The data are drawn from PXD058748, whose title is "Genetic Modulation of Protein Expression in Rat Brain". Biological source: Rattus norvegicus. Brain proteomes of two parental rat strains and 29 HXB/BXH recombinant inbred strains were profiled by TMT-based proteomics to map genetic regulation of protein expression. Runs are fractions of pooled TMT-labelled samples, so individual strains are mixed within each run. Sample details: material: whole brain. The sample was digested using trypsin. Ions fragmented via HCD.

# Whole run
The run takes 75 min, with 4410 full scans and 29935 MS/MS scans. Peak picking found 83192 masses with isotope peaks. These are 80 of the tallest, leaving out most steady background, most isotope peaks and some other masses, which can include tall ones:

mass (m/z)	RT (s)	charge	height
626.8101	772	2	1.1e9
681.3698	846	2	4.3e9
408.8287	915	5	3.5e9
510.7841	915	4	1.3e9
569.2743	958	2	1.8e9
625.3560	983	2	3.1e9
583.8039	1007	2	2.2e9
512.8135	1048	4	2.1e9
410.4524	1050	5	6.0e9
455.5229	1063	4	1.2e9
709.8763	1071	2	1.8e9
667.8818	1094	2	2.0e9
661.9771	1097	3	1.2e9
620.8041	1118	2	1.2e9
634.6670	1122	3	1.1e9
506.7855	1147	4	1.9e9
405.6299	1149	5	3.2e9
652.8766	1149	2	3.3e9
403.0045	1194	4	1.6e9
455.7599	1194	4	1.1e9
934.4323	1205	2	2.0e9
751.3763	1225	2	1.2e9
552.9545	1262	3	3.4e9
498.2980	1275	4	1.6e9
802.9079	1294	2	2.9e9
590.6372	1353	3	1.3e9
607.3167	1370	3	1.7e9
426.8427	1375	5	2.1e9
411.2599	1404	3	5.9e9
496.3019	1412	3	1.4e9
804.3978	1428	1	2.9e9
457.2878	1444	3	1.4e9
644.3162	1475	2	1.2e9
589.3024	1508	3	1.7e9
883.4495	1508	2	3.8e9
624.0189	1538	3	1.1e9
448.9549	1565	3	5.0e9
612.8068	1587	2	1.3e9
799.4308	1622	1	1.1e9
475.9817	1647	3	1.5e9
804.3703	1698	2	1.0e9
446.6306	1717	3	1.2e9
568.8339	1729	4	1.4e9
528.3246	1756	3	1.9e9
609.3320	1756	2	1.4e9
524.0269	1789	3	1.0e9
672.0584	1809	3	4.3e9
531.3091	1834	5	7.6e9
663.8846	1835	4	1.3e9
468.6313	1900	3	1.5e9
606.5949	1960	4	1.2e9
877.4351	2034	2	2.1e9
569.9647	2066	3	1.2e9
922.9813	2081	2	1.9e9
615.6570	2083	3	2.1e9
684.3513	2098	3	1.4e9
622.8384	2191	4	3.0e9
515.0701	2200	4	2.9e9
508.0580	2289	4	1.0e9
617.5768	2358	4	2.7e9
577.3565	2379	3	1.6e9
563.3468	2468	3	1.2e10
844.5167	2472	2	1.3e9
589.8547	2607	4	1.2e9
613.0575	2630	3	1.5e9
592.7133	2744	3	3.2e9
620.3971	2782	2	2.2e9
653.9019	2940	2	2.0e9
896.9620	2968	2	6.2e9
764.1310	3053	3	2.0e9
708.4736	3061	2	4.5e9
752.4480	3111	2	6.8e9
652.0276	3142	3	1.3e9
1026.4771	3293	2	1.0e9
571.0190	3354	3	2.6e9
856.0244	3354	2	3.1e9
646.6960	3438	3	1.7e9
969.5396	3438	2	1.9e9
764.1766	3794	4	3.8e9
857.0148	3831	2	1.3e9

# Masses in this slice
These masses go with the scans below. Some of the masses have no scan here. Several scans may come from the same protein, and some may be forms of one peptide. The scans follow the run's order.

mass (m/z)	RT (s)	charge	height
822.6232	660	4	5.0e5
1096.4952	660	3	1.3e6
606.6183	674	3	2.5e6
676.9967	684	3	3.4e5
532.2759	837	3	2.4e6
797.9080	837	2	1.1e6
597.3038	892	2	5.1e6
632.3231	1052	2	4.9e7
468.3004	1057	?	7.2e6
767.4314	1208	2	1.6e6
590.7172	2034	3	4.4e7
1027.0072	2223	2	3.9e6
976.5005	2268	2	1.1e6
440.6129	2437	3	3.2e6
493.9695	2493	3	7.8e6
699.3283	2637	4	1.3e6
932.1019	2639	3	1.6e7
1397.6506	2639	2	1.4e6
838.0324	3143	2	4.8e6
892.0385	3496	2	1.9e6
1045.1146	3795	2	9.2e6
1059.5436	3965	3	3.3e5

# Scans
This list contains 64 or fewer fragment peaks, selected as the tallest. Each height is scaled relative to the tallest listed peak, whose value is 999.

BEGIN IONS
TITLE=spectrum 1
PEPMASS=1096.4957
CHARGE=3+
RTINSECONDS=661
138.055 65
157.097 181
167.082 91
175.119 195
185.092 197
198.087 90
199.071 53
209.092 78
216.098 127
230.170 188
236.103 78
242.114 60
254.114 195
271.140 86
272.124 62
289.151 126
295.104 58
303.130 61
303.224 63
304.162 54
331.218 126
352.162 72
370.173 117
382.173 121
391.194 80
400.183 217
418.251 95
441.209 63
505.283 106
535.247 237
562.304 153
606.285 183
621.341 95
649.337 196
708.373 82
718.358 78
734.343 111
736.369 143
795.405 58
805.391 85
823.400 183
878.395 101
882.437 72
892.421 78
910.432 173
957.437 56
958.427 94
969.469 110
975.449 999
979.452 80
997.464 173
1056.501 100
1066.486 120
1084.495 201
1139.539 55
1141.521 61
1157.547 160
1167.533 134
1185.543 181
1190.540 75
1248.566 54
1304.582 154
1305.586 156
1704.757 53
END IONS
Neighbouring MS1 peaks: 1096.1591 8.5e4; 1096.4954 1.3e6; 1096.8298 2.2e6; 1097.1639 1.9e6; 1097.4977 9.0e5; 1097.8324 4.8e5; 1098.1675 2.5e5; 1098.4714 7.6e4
Rank 1: (tmt)-TSSGSSSSSSTPSSQPSSQGGSQPGSQAGSSER (confidence 0.99)
Peaks accounted for: {"PS-CO internal": 157.097, "PS-H2O internal": 167.082, "y1": 175.119, "PS internal": 185.092, "SQ-H2O internal": 198.087, "SQ internal": 216.098, "whole tag": 230.170, "PGS internal": 242.114, "PSS-H2O internal": 254.114, "PSS internal": 272.124, "SSQ internal": 303.130, "a1": 303.224, "y2": 304.162, "b1": 331.218, "GSQP internal": 370.173, "y3": 391.194, "PSSQ internal": 400.183, "b2": 418.251, "PGSQA internal": 441.209, "b3": 505.283, "y5": 535.247, "b4": 562.304, "y6": 606.285, "a5": 621.341, "b5": 649.337, "a6": 708.373, "b6-H2O": 718.358, "y7": 734.343, "b6": 736.369, "a7": 795.405, "b7-H2O": 805.391, "b7": 823.400, "y9": 878.395, "a8": 882.437, "b8-H2O": 892.421, "b8": 910.432, "y10-H2O": 957.437, "y10-NH3": 958.427, "a9": 969.469, "y10": 975.449, "b9-H2O": 979.452, "b9": 997.464, "a10": 1056.501, "b10-H2O": 1066.486, "b10": 1084.495, "a11": 1157.547, "b11-H2O": 1167.533, "b11": 1185.543, "y12": 1190.540, "y14": 1304.582, "y14+i": 1305.586}

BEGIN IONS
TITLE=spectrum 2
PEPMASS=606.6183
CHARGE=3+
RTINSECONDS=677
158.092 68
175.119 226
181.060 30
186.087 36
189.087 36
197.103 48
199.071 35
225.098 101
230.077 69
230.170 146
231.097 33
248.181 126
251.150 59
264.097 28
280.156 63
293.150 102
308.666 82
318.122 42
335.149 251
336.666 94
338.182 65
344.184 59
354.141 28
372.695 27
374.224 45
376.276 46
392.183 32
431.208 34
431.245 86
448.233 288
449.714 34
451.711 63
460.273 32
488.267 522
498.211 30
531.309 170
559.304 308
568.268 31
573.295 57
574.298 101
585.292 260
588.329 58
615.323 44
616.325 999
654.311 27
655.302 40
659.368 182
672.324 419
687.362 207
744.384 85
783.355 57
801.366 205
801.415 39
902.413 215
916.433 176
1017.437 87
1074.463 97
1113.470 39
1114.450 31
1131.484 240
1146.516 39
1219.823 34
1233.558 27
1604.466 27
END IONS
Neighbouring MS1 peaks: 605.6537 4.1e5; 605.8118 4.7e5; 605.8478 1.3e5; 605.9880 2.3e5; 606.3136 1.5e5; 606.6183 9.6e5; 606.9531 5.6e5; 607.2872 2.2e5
Rank 1: (tmt)-GSGGAGAGGDTESHLC(cam)R (confidence 0.99)
Peaks accounted for: {"y1-NH3": 158.092, "y1": 175.119, "GGA internal": 186.087, "SH-CO internal": 197.103, "SH internal": 225.098, "GGD internal": 230.077, "whole tag": 230.170, "TE internal": 231.097, "HL internal": 251.150, "y4^2": 293.150, "y2-NH3": 318.122, "y2": 335.149, "y5^2": 336.666, "SHL internal": 338.182, "ESH internal": 354.141, "b2": 374.224, "y6-H2O^2": 392.183, "y3-NH3": 431.208, "b3": 431.245, "y3": 448.233, "y7^2": 451.711, "a4": 460.273, "b4": 488.267, "SHLC(cam) internal": 498.211, "a5": 531.309, "b5": 559.304, "y4-NH3": 568.268, "y4": 585.292, "a6": 588.329, "b6": 616.325, "y5-H2O": 654.311, "y5-NH3": 655.302, "a7": 659.368, "y5": 672.324, "b7": 687.362, "b8": 744.384, "y6-H2O": 783.355, "y6": 801.366, "y7": 902.413, "b10": 916.433, "y8": 1017.437, "y9": 1074.463, "y10-H2O": 1113.470, "y10-NH3": 1114.450, "y10": 1131.484, "b12": 1146.516, "b13": 1233.558}

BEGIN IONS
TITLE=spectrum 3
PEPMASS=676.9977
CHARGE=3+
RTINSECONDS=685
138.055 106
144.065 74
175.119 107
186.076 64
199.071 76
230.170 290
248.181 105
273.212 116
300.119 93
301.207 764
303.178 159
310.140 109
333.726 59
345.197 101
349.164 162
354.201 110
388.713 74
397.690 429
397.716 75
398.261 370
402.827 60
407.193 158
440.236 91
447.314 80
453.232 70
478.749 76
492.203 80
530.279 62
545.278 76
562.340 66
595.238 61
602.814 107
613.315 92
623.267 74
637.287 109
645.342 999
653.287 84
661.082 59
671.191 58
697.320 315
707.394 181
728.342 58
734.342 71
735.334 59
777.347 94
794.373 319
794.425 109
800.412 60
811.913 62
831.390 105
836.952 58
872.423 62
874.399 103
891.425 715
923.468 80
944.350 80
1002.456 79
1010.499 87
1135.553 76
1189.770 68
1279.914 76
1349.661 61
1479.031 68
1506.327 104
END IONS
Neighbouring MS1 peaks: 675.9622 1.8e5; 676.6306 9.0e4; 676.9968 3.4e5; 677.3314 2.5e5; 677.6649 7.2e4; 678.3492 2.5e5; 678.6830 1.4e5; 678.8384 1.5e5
Rank 1: (tmt)-APPPDSESQPPPC(cam)HGAR (confidence 0.99)
Peaks accounted for: {"y1": 175.119, "whole tag": 230.170, "a1": 273.212, "PDS internal": 300.119, "b1": 301.207, "y3": 303.178, "PPD internal": 310.140, "y6^2": 349.164, "y7^2": 397.690, "b2": 398.261, "PPPD internal": 407.193, "y4": 440.236, "PPC(cam)H internal": 492.203, "PPPDSE internal": 623.267, "y12-NH3^2": 653.287, "y6": 697.320, "b5": 707.394, "y7-NH3": 777.347, "y7": 794.373, "b6": 794.425, "y8-NH3": 874.399, "y8": 891.425, "b7": 923.468, "y9-NH3": 1002.456, "b8": 1010.499}

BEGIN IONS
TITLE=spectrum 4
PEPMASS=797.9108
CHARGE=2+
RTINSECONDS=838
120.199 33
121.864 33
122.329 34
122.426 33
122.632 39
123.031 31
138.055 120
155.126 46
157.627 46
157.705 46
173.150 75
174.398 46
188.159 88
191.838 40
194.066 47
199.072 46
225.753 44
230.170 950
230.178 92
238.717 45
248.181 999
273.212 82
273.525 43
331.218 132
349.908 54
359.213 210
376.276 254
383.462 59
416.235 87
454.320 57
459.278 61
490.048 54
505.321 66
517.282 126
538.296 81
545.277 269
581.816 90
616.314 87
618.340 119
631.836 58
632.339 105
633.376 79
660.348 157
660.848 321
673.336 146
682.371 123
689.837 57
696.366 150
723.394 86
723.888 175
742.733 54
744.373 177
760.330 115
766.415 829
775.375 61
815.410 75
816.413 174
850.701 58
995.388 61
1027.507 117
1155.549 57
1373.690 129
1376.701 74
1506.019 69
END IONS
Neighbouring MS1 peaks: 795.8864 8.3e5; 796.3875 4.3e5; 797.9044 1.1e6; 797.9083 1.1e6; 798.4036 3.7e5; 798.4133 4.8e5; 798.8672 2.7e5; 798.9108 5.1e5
Rank 1: (tmt)-EGEAGAAM(ox)QEK(tmt) (confidence 0.99)
Peaks accounted for: {"whole tag": 230.170, "a1": 331.218, "b1": 359.213, "y1": 376.276, "b2": 416.235, "y2": 505.321, "a3": 517.282, "b3": 545.277, "b4": 616.314, "y3": 633.376, "b5": 673.336, "b6": 744.373, "b7": 815.410, "b10-CH4SO": 1155.549}

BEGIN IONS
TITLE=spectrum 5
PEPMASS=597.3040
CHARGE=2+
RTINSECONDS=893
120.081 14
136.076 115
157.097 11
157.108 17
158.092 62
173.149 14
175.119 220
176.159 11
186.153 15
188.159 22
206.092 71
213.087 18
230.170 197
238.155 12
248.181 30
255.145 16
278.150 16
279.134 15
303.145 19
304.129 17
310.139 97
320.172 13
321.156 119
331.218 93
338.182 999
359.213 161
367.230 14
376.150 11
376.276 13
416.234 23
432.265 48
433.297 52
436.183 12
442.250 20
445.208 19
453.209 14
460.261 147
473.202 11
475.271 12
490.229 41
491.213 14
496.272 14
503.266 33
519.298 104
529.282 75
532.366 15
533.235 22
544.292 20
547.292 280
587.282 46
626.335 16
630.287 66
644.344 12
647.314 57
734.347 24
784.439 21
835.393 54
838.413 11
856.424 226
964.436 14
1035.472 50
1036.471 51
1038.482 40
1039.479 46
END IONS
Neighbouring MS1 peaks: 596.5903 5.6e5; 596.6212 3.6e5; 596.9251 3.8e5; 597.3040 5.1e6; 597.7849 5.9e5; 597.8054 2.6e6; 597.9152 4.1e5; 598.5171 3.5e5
Rank 1: (tmt)-ETSPPDYR (confidence 0.99)
Peaks accounted for: {"immonium Y": 136.076, "y1-H2O": 157.108, "y1-NH3": 158.092, "y1": 175.119, "PD internal": 213.087, "whole tag": 230.170, "PPD internal": 310.139, "y2-H2O": 320.172, "y2-NH3": 321.156, "a1": 331.218, "y2": 338.182, "b1": 359.213, "PDY internal": 376.150, "a2": 432.265, "y3-NH3": 436.183, "b2-H2O": 442.250, "y3": 453.209, "b2": 460.261, "PPDY internal": 473.202, "a3": 519.298, "b3-H2O": 529.282, "y4-NH3": 533.235, "b3": 547.292, "b4-H2O": 626.335, "y5-NH3": 630.287, "b4": 644.344, "y5": 647.314, "y6": 734.347, "y7": 835.393, "b6-H2O": 838.413, "b6": 856.424}

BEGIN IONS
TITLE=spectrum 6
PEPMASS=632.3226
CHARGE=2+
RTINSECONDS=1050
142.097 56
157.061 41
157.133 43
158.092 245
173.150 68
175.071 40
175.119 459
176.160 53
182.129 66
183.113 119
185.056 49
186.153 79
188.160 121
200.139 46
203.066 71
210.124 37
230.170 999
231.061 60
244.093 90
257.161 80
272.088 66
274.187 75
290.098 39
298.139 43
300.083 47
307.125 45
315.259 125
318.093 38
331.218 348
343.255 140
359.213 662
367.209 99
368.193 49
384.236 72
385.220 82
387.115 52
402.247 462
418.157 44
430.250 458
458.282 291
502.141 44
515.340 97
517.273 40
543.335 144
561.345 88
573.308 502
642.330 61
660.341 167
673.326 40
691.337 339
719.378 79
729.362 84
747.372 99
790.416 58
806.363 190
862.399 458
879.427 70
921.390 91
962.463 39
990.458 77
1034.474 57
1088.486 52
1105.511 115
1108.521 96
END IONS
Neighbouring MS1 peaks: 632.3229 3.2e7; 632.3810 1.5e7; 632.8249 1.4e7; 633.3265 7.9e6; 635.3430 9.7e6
Rank 1: (tmt)-LDDSSDQVR (confidence 0.99)
Peaks accounted for: {"SS-H2O internal": 157.061, "y1-NH3": 158.092, "SS internal": 175.071, "y1": 175.119, "DS-H2O internal": 185.056, "DS internal": 203.066, "whole tag": 230.170, "DD internal": 231.061, "DQ internal": 244.093, "y2-NH3": 257.161, "DSS-H2O internal": 272.088, "y2": 274.187, "DSS internal": 290.098, "DDS-H2O internal": 300.083, "a1": 315.259, "DDS internal": 318.093, "b1": 343.255, "y3-H2O": 384.236, "y3-NH3": 385.220, "y3": 402.247, "SSDQ internal": 418.157, "b2": 458.282, "y4": 517.273, "b3": 573.308, "b4-H2O": 642.330, "b4": 660.341, "y6-H2O": 673.326, "y6": 691.337, "a5": 719.378, "b5-H2O": 729.362, "b5": 747.372, "y7": 806.363, "b6": 862.399, "y8": 921.390, "a7": 962.463, "b7": 990.458}

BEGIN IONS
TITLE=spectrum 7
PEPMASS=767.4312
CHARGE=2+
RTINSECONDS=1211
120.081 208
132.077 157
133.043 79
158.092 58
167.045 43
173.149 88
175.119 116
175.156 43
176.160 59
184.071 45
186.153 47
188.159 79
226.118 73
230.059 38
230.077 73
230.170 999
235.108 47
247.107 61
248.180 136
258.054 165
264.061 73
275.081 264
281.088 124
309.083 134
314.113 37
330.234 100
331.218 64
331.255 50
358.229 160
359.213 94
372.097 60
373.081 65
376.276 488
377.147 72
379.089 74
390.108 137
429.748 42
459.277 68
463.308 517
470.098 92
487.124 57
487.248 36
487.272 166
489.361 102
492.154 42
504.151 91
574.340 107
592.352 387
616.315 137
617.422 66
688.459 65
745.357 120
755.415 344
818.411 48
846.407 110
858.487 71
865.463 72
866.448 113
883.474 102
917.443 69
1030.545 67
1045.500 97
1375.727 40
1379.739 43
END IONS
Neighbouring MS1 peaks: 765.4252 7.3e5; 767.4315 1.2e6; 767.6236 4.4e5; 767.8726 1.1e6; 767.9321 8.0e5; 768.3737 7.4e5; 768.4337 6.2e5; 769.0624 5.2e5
Rank 1: (tmt)-QEEETAQLK(tmt) (confidence 0.99)
Peaks accounted for: {"whole tag": 230.170, "a1": 330.234, "b1": 358.229, "y1": 376.276, "a2": 459.277, "b2": 487.272, "y2": 489.361, "b3": 616.315, "y3": 617.422, "y4": 688.459, "b4": 745.357, "a5": 818.411, "b5": 846.407, "b6": 917.443, "b7": 1045.500}

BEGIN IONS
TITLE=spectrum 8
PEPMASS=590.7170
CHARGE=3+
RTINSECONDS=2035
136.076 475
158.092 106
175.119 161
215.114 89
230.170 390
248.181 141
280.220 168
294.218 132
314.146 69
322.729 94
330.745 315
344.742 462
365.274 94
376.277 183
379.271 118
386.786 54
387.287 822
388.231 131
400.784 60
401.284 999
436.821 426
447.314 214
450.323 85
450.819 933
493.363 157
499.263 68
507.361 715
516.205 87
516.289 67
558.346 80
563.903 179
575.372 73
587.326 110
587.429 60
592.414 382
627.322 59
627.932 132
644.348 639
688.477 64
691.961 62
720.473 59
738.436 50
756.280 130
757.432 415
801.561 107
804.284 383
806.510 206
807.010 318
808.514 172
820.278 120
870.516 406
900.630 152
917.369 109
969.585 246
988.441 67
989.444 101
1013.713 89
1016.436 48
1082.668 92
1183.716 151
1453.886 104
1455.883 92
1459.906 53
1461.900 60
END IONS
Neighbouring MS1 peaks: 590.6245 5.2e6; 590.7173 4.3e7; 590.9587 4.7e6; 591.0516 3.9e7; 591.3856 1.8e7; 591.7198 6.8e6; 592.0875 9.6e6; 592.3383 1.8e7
Rank 1: (tmt)-K(tmt)TLVLIGAQGVGR (confidence 0.99)
Peaks accounted for: {"y1-NH3": 158.092, "y1": 175.119, "y2-NH3": 215.114, "whole tag": 230.170, "b1^2": 294.218, "GAQG internal": 314.146, "b2^2": 344.742, "y4": 388.231, "b3^2": 401.284, "b4^2": 450.819, "y5-NH3": 499.263, "b5^2": 507.361, "y5": 516.289, "b6^2": 563.903, "y6": 587.326, "b1": 587.429, "b7^2": 592.414, "y7-NH3": 627.322, "b8^2": 627.932, "y7": 644.348, "b2": 688.477, "b9^2": 691.961, "b10^2": 720.473, "y8": 757.432, "b3": 801.561, "y9": 870.516, "b4": 900.630, "y10": 969.585, "b5": 1013.713, "y11": 1082.668, "y12": 1183.716}

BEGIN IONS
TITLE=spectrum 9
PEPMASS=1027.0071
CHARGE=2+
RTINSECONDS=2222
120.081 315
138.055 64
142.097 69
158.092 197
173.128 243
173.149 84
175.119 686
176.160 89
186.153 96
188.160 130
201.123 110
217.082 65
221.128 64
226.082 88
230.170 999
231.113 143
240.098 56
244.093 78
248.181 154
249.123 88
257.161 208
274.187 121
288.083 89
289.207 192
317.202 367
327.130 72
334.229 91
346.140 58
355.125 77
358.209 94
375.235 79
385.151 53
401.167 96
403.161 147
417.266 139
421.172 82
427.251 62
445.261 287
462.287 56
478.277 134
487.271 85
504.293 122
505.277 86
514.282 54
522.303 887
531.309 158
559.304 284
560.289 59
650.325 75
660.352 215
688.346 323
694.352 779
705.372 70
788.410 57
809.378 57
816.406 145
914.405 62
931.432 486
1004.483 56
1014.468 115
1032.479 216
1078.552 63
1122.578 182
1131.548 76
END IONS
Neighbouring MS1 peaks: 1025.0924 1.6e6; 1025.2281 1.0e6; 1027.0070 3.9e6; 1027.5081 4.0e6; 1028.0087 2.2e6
Rank 1: (tmt)-SQNEQDTVLDGDFTVR (confidence 0.99)
Peaks accounted for: {"immonium F": 120.081, "y1-NH3": 158.092, "TV-CO internal": 173.128, "y1": 175.119, "TV internal": 201.123, "DT internal": 217.082, "FT-CO internal": 221.128, "NE-H2O internal": 226.082, "whole tag": 230.170, "FT-H2O internal": 231.113, "NE internal": 244.093, "FT internal": 249.123, "y2-NH3": 257.161, "y2": 274.187, "DGD internal": 288.083, "a1": 289.207, "b1": 317.202, "y3-NH3": 358.209, "y3": 375.235, "LDGD internal": 401.167, "a2": 417.266, "GDFT internal": 421.172, "b2-H2O": 427.251, "b2": 445.261, "y4-H2O": 504.293, "y4-NH3": 505.277, "y4": 522.303, "a3": 531.309, "b3": 559.304, "a4": 660.352, "b4": 688.346, "y6": 694.352, "a5": 788.410, "y7": 809.378, "b5": 816.406, "b6-NH3": 914.405, "b6": 931.432, "a7": 1004.483, "b7-H2O": 1014.468, "b7": 1032.479, "y10": 1122.578, "b8": 1131.548}

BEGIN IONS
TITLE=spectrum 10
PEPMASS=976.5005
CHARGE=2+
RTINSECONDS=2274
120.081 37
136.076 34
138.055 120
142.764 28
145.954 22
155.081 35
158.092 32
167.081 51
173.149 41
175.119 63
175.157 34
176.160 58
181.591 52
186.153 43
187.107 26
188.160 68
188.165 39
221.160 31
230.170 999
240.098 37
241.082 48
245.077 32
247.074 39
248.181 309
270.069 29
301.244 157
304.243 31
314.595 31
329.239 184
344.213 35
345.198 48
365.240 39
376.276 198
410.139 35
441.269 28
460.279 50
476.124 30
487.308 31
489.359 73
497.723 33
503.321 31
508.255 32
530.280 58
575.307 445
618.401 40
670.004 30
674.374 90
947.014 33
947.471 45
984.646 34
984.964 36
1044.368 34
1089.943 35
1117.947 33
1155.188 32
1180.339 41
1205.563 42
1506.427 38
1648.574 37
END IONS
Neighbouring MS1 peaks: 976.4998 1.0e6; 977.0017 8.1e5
Rank 1: (tmt)-VMDVTGDEEEEIK(tmt) (confidence 0.99)
Peaks accounted for: {"whole tag": 230.170, "a1": 301.244, "b1": 329.239, "y1": 376.276, "b2": 460.279, "y2": 489.359, "b3": 575.307, "y3": 618.401, "b4": 674.374, "b7": 947.471, "b9": 1205.563}

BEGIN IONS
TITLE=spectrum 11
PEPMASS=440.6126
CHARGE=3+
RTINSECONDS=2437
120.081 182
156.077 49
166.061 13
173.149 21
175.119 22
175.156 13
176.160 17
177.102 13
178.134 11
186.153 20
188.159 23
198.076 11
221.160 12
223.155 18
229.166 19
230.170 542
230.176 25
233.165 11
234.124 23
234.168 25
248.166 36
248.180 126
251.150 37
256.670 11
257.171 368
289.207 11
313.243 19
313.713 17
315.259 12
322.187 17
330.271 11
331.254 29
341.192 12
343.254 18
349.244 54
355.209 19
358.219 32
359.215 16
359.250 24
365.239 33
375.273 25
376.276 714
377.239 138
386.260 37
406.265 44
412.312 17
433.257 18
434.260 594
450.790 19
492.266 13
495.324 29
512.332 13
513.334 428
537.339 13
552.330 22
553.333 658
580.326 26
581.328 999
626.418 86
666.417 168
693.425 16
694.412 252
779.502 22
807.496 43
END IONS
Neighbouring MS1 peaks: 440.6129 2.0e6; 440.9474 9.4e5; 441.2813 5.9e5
Rank 1: (tmt)-FGFILHK(tmt) (confidence 0.98)
Peaks accounted for: {"immonium F": 120.081, "LH-CO internal": 223.155, "whole tag": 230.170, "LH internal": 251.150, "y2^2": 257.171, "y3^2": 313.713, "a1": 349.244, "y1-NH3": 359.250, "y1": 376.276, "b1": 377.239, "a2": 406.265, "b2": 434.260, "y2-H2O": 495.324, "y2": 513.334, "a3": 553.333, "b3": 581.328, "y3": 626.418, "a4": 666.417, "b4": 694.412, "a5": 779.502, "b5": 807.496}

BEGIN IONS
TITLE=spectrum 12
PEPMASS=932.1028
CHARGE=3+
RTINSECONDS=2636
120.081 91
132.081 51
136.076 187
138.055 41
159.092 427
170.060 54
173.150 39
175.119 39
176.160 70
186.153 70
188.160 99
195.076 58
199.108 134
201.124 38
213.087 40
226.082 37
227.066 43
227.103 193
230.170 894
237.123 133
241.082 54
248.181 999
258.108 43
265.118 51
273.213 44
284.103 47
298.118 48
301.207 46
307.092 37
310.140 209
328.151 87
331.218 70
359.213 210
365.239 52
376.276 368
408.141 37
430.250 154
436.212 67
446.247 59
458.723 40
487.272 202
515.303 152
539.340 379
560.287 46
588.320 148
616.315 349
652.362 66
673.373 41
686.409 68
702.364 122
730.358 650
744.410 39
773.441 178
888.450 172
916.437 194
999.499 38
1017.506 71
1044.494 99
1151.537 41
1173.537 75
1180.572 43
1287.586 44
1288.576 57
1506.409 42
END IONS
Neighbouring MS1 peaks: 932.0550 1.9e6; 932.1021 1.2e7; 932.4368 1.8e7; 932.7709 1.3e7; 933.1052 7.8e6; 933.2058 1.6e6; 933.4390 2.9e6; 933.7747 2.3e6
Rank 1: (tmt)-EAGENWQENPETYEDSFYK(tmt) (confidence 0.99)
Peaks accounted for: {"immonium F": 120.081, "immonium Y": 136.076, "immonium W": 159.092, "PE-CO internal": 199.108, "PE internal": 227.103, "whole tag": 230.170, "TY-CO internal": 237.123, "QE internal": 258.108, "TY internal": 265.118, "PET-H2O internal": 310.140, "PET internal": 328.151, "a1": 331.218, "b1": 359.213, "y1": 376.276, "YED internal": 408.141, "b2": 430.250, "b3": 487.272, "y2": 539.340, "a4": 588.320, "b4": 616.315, "y3": 686.409, "a5": 702.364, "b5": 730.358, "y4": 773.441, "b6": 916.437, "y6-H2O": 999.499, "y6": 1017.506, "b7": 1044.494, "b8": 1173.537, "y7": 1180.572, "b9": 1287.586}

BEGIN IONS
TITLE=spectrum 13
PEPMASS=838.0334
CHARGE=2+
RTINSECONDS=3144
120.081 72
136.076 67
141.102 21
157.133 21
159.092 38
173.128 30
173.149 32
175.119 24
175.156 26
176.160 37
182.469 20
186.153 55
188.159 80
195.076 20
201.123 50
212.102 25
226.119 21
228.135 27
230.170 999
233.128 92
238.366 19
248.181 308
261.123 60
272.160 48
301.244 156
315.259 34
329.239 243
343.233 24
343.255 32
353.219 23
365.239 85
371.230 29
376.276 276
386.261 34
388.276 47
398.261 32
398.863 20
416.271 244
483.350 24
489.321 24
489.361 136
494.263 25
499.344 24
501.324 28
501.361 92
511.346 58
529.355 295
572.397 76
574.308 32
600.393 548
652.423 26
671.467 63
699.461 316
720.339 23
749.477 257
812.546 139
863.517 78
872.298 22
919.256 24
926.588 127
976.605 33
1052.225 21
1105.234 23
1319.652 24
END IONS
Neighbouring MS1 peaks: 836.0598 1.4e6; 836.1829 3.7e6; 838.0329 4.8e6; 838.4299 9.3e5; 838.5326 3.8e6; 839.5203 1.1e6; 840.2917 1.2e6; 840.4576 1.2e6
Rank 1: (tmt)-VSLAVLNPYIK(tmt) (confidence 0.99)
Peaks accounted for: {"immonium Y": 136.076, "SL-CO internal": 173.128, "SL internal": 201.123, "NP internal": 212.102, "LN internal": 228.135, "whole tag": 230.170, "PY-CO internal": 233.128, "PY internal": 261.123, "SLA internal": 272.160, "a1": 301.244, "b1": 329.239, "SLAV internal": 371.230, "y1": 376.276, "a2": 388.276, "b2-H2O": 398.261, "b2": 416.271, "y2": 489.361, "a3": 501.361, "b3-H2O": 511.346, "b3": 529.355, "a4": 572.397, "b4": 600.393, "y3": 652.423, "a5": 671.467, "b5": 699.461, "y4": 749.477, "b6": 812.546, "y5": 863.517, "b7": 926.588, "y6": 976.605}

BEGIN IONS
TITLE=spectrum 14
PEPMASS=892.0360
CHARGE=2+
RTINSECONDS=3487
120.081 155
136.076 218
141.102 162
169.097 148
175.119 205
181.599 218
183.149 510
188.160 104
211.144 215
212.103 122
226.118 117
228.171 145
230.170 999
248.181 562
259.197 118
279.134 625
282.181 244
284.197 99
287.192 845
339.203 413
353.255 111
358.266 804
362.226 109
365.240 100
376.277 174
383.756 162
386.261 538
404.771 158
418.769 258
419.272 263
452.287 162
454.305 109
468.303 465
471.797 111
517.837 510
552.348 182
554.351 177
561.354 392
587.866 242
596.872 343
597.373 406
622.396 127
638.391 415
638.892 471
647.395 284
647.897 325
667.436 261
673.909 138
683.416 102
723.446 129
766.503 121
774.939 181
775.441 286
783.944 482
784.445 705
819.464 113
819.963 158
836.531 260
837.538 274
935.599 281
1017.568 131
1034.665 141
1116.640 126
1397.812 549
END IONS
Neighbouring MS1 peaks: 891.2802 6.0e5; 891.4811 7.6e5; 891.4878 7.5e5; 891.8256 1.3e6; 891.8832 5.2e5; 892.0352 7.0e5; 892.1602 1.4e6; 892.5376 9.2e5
Rank 1: (tmt)-GVPALVALVASSQSVR (confidence 0.90)
Peaks accounted for: {"y1": 175.119, "whole tag": 230.170, "a1": 259.197, "PAL internal": 282.181, "ALV internal": 284.197, "b1": 287.192, "a2": 358.266, "b2": 386.261, "PALVA internal": 452.287, "b4": 554.351, "b5": 667.436, "b6": 766.503, "b7": 837.538, "y10": 1017.568, "y11": 1116.640, "y14": 1397.812}

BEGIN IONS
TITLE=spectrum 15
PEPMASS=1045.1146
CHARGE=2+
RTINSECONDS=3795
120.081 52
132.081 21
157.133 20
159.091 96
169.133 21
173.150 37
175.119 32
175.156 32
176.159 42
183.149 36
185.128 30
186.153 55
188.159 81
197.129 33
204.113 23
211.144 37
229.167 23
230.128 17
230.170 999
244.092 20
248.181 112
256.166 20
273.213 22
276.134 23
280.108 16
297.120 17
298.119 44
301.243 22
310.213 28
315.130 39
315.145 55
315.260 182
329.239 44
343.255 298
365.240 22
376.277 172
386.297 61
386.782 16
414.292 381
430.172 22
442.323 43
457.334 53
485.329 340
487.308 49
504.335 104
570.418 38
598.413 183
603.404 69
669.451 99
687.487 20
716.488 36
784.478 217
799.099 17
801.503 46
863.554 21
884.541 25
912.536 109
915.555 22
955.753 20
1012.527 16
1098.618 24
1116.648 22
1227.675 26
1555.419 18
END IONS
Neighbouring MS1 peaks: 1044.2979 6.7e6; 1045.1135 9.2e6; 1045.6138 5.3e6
Rank 1: (tmt)-LAALADQWQFLVQK(tmt) (confidence 0.99)
Peaks accounted for: {"immonium F": 120.081, "AL-CO internal": 157.133, "immonium W": 159.091, "AL internal": 185.128, "whole tag": 230.170, "DQ internal": 244.092, "AAL internal": 256.166, "QF internal": 276.134, "ADQ internal": 315.130, "QW internal": 315.145, "a1": 315.260, "b1": 343.255, "y1": 376.277, "a2": 386.297, "b2": 414.292, "DQW internal": 430.172, "a3": 457.334, "b3": 485.329, "y2-NH3": 487.308, "y2": 504.335, "a4": 570.418, "b4": 598.413, "y3": 603.404, "b5": 669.451, "y4": 716.488, "b6": 784.478, "y5": 863.554, "a7": 884.541, "b7": 912.536, "b8": 1098.618}

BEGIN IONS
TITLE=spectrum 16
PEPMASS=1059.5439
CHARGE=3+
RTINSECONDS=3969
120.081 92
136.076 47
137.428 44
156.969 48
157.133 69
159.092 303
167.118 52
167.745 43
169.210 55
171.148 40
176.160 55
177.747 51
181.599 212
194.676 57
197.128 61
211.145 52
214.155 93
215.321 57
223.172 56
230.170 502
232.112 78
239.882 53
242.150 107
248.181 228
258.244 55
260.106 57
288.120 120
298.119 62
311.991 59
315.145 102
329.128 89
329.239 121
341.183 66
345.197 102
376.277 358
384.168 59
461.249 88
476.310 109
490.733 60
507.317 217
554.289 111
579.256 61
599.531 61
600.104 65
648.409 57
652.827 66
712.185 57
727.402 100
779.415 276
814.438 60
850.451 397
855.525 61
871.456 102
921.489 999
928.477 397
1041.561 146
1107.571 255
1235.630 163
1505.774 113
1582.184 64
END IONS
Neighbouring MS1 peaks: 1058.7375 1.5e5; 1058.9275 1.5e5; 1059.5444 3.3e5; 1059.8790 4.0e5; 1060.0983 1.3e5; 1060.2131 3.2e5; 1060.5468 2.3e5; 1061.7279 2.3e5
Rank 1: (tmt)-VFSSEAAWQC(cam)VSEALQILGGSGYMK(tmt) (confidence 0.99)
Peaks accounted for: {"immonium F": 120.081, "immonium Y": 136.076, "immonium W": 159.092, "LQ-CO internal": 214.155, "whole tag": 230.170, "C(cam)V-CO internal": 232.112, "LQ internal": 242.150, "C(cam)V internal": 260.106, "SEA internal": 288.120, "WQ internal": 315.145, "b1": 329.239, "y1": 376.277, "b2": 476.310, "y2": 507.317, "y4": 727.402, "b5": 779.415, "y5": 814.438, "b6": 850.451, "y6": 871.456, "b7": 921.489, "y7": 928.477, "y8": 1041.561, "b8": 1107.571, "b9": 1235.630}

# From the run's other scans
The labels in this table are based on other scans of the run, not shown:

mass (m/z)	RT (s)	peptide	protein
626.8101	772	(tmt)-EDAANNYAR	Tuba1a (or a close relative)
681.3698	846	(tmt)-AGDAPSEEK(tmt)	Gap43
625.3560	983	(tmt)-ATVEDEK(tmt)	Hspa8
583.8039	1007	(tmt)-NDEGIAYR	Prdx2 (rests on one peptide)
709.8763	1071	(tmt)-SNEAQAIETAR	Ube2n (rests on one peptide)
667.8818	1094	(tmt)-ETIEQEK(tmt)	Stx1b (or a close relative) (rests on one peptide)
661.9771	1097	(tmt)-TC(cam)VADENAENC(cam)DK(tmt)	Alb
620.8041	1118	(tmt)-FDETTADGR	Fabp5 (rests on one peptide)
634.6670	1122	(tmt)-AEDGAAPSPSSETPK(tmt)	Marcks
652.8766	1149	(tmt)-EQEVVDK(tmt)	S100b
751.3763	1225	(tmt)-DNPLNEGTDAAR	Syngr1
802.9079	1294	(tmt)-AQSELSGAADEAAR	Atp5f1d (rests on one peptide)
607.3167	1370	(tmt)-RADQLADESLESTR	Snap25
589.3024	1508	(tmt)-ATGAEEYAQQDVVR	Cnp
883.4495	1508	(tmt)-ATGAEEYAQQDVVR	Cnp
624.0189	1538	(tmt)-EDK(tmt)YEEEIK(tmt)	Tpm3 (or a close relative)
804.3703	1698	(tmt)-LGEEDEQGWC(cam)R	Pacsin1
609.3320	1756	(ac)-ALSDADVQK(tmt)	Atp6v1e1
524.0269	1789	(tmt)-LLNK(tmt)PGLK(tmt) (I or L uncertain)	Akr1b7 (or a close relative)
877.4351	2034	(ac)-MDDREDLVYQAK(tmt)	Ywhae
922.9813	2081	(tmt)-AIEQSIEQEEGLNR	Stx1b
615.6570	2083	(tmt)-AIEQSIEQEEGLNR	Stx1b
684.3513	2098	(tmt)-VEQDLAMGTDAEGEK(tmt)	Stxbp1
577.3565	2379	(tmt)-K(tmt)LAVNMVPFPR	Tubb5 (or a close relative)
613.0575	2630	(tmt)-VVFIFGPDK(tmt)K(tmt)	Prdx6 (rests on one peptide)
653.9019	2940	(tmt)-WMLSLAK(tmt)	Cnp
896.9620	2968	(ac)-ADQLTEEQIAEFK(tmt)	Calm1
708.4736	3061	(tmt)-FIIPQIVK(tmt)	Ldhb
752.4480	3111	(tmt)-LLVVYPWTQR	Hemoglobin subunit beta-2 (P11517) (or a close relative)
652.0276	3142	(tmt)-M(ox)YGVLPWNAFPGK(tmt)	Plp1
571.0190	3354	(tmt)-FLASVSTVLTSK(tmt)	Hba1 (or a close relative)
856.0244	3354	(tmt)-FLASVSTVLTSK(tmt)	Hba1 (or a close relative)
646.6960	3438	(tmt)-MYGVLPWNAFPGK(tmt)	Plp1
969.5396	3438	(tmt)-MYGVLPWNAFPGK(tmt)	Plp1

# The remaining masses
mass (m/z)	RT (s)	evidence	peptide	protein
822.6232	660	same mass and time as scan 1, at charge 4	(tmt)-TSSGSSSSSSTPSSQPSSQGGSQPGSQAGSSER	Tnik
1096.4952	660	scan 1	(tmt)-TSSGSSSSSSTPSSQPSSQGGSQPGSQAGSSER	Tnik
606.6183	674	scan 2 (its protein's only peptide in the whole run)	(tmt)-GSGGAGAGGDTESHLC(cam)R	RCG59964, isoform CRA_b (A6HSW9) (rests on one peptide)
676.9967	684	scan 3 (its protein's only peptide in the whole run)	(tmt)-APPPDSESQPPPC(cam)HGAR	Rin2 (rests on one peptide)
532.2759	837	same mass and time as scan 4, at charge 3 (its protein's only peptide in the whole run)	(tmt)-EGEAGAAM(ox)QEK(tmt)	Tspyl4 (rests on one peptide)
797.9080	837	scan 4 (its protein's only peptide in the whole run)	(tmt)-EGEAGAAM(ox)QEK(tmt)	Tspyl4 (rests on one peptide)
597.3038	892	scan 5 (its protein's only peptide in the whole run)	(tmt)-ETSPPDYR	Tbc1d9b (rests on one peptide)
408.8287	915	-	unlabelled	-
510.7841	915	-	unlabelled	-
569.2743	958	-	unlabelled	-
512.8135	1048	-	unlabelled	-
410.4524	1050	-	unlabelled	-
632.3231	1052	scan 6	(tmt)-LDDSSDQVR	Ank3
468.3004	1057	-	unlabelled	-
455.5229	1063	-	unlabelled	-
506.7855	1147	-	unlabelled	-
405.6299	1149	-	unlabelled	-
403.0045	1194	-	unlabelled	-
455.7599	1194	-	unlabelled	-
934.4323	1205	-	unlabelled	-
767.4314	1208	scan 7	(tmt)-QEEETAQLK(tmt)	Rabgap1l
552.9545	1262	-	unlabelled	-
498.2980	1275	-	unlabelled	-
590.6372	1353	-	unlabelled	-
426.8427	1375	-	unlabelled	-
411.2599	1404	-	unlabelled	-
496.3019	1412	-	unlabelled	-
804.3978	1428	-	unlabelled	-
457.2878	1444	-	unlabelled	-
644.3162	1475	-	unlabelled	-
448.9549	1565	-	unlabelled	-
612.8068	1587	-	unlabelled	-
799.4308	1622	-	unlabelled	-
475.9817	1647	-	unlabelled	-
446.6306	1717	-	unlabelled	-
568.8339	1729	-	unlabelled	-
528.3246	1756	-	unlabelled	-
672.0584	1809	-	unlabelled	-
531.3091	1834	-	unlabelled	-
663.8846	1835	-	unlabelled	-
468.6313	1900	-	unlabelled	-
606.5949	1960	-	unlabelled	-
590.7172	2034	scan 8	(tmt)-K(tmt)TLVLIGAQGVGR	Pals2
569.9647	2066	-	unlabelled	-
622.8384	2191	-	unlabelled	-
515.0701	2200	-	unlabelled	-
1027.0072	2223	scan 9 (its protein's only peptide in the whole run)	(tmt)-SQNEQDTVLDGDFTVR	Itih4 (rests on one peptide)
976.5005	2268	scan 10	(tmt)-VMDVTGDEEEEIK(tmt)	Tnik
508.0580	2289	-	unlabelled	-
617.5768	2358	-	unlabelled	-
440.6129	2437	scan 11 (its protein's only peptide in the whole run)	(tmt)-FGFILHK(tmt)	Fstl5 (rests on one peptide)
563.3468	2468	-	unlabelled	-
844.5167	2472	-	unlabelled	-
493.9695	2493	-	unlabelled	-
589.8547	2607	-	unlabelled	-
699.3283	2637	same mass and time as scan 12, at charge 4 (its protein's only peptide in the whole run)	(tmt)-EAGENWQENPETYEDSFYK(tmt)	Cacna2d1 (rests on one peptide)
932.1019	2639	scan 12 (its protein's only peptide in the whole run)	(tmt)-EAGENWQENPETYEDSFYK(tmt)	Cacna2d1 (rests on one peptide)
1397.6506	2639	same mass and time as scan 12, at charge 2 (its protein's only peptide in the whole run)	(tmt)-EAGENWQENPETYEDSFYK(tmt)	Cacna2d1 (rests on one peptide)
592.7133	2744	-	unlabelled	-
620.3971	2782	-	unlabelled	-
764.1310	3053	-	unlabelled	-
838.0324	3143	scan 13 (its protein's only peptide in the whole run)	(tmt)-VSLAVLNPYIK(tmt)	Atp5po (rests on one peptide)
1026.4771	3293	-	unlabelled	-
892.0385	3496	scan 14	(tmt)-GVPALVALVASSQSVR	Arvcf
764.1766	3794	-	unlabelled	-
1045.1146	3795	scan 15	(tmt)-LAALADQWQFLVQK(tmt)	Sptan1
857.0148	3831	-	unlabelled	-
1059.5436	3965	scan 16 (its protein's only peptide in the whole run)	(tmt)-VFSSEAAWQC(cam)VSEALQILGGSGYMK(tmt)	Acad9 (rests on one peptide)

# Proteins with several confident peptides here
- Scans 1 and 10: 2 peptides of non-specific serine/threonine protein kinase (Tnik, A0A0G2K490). These scans cover residues 55-67 and 725-757 of its 1360 residues.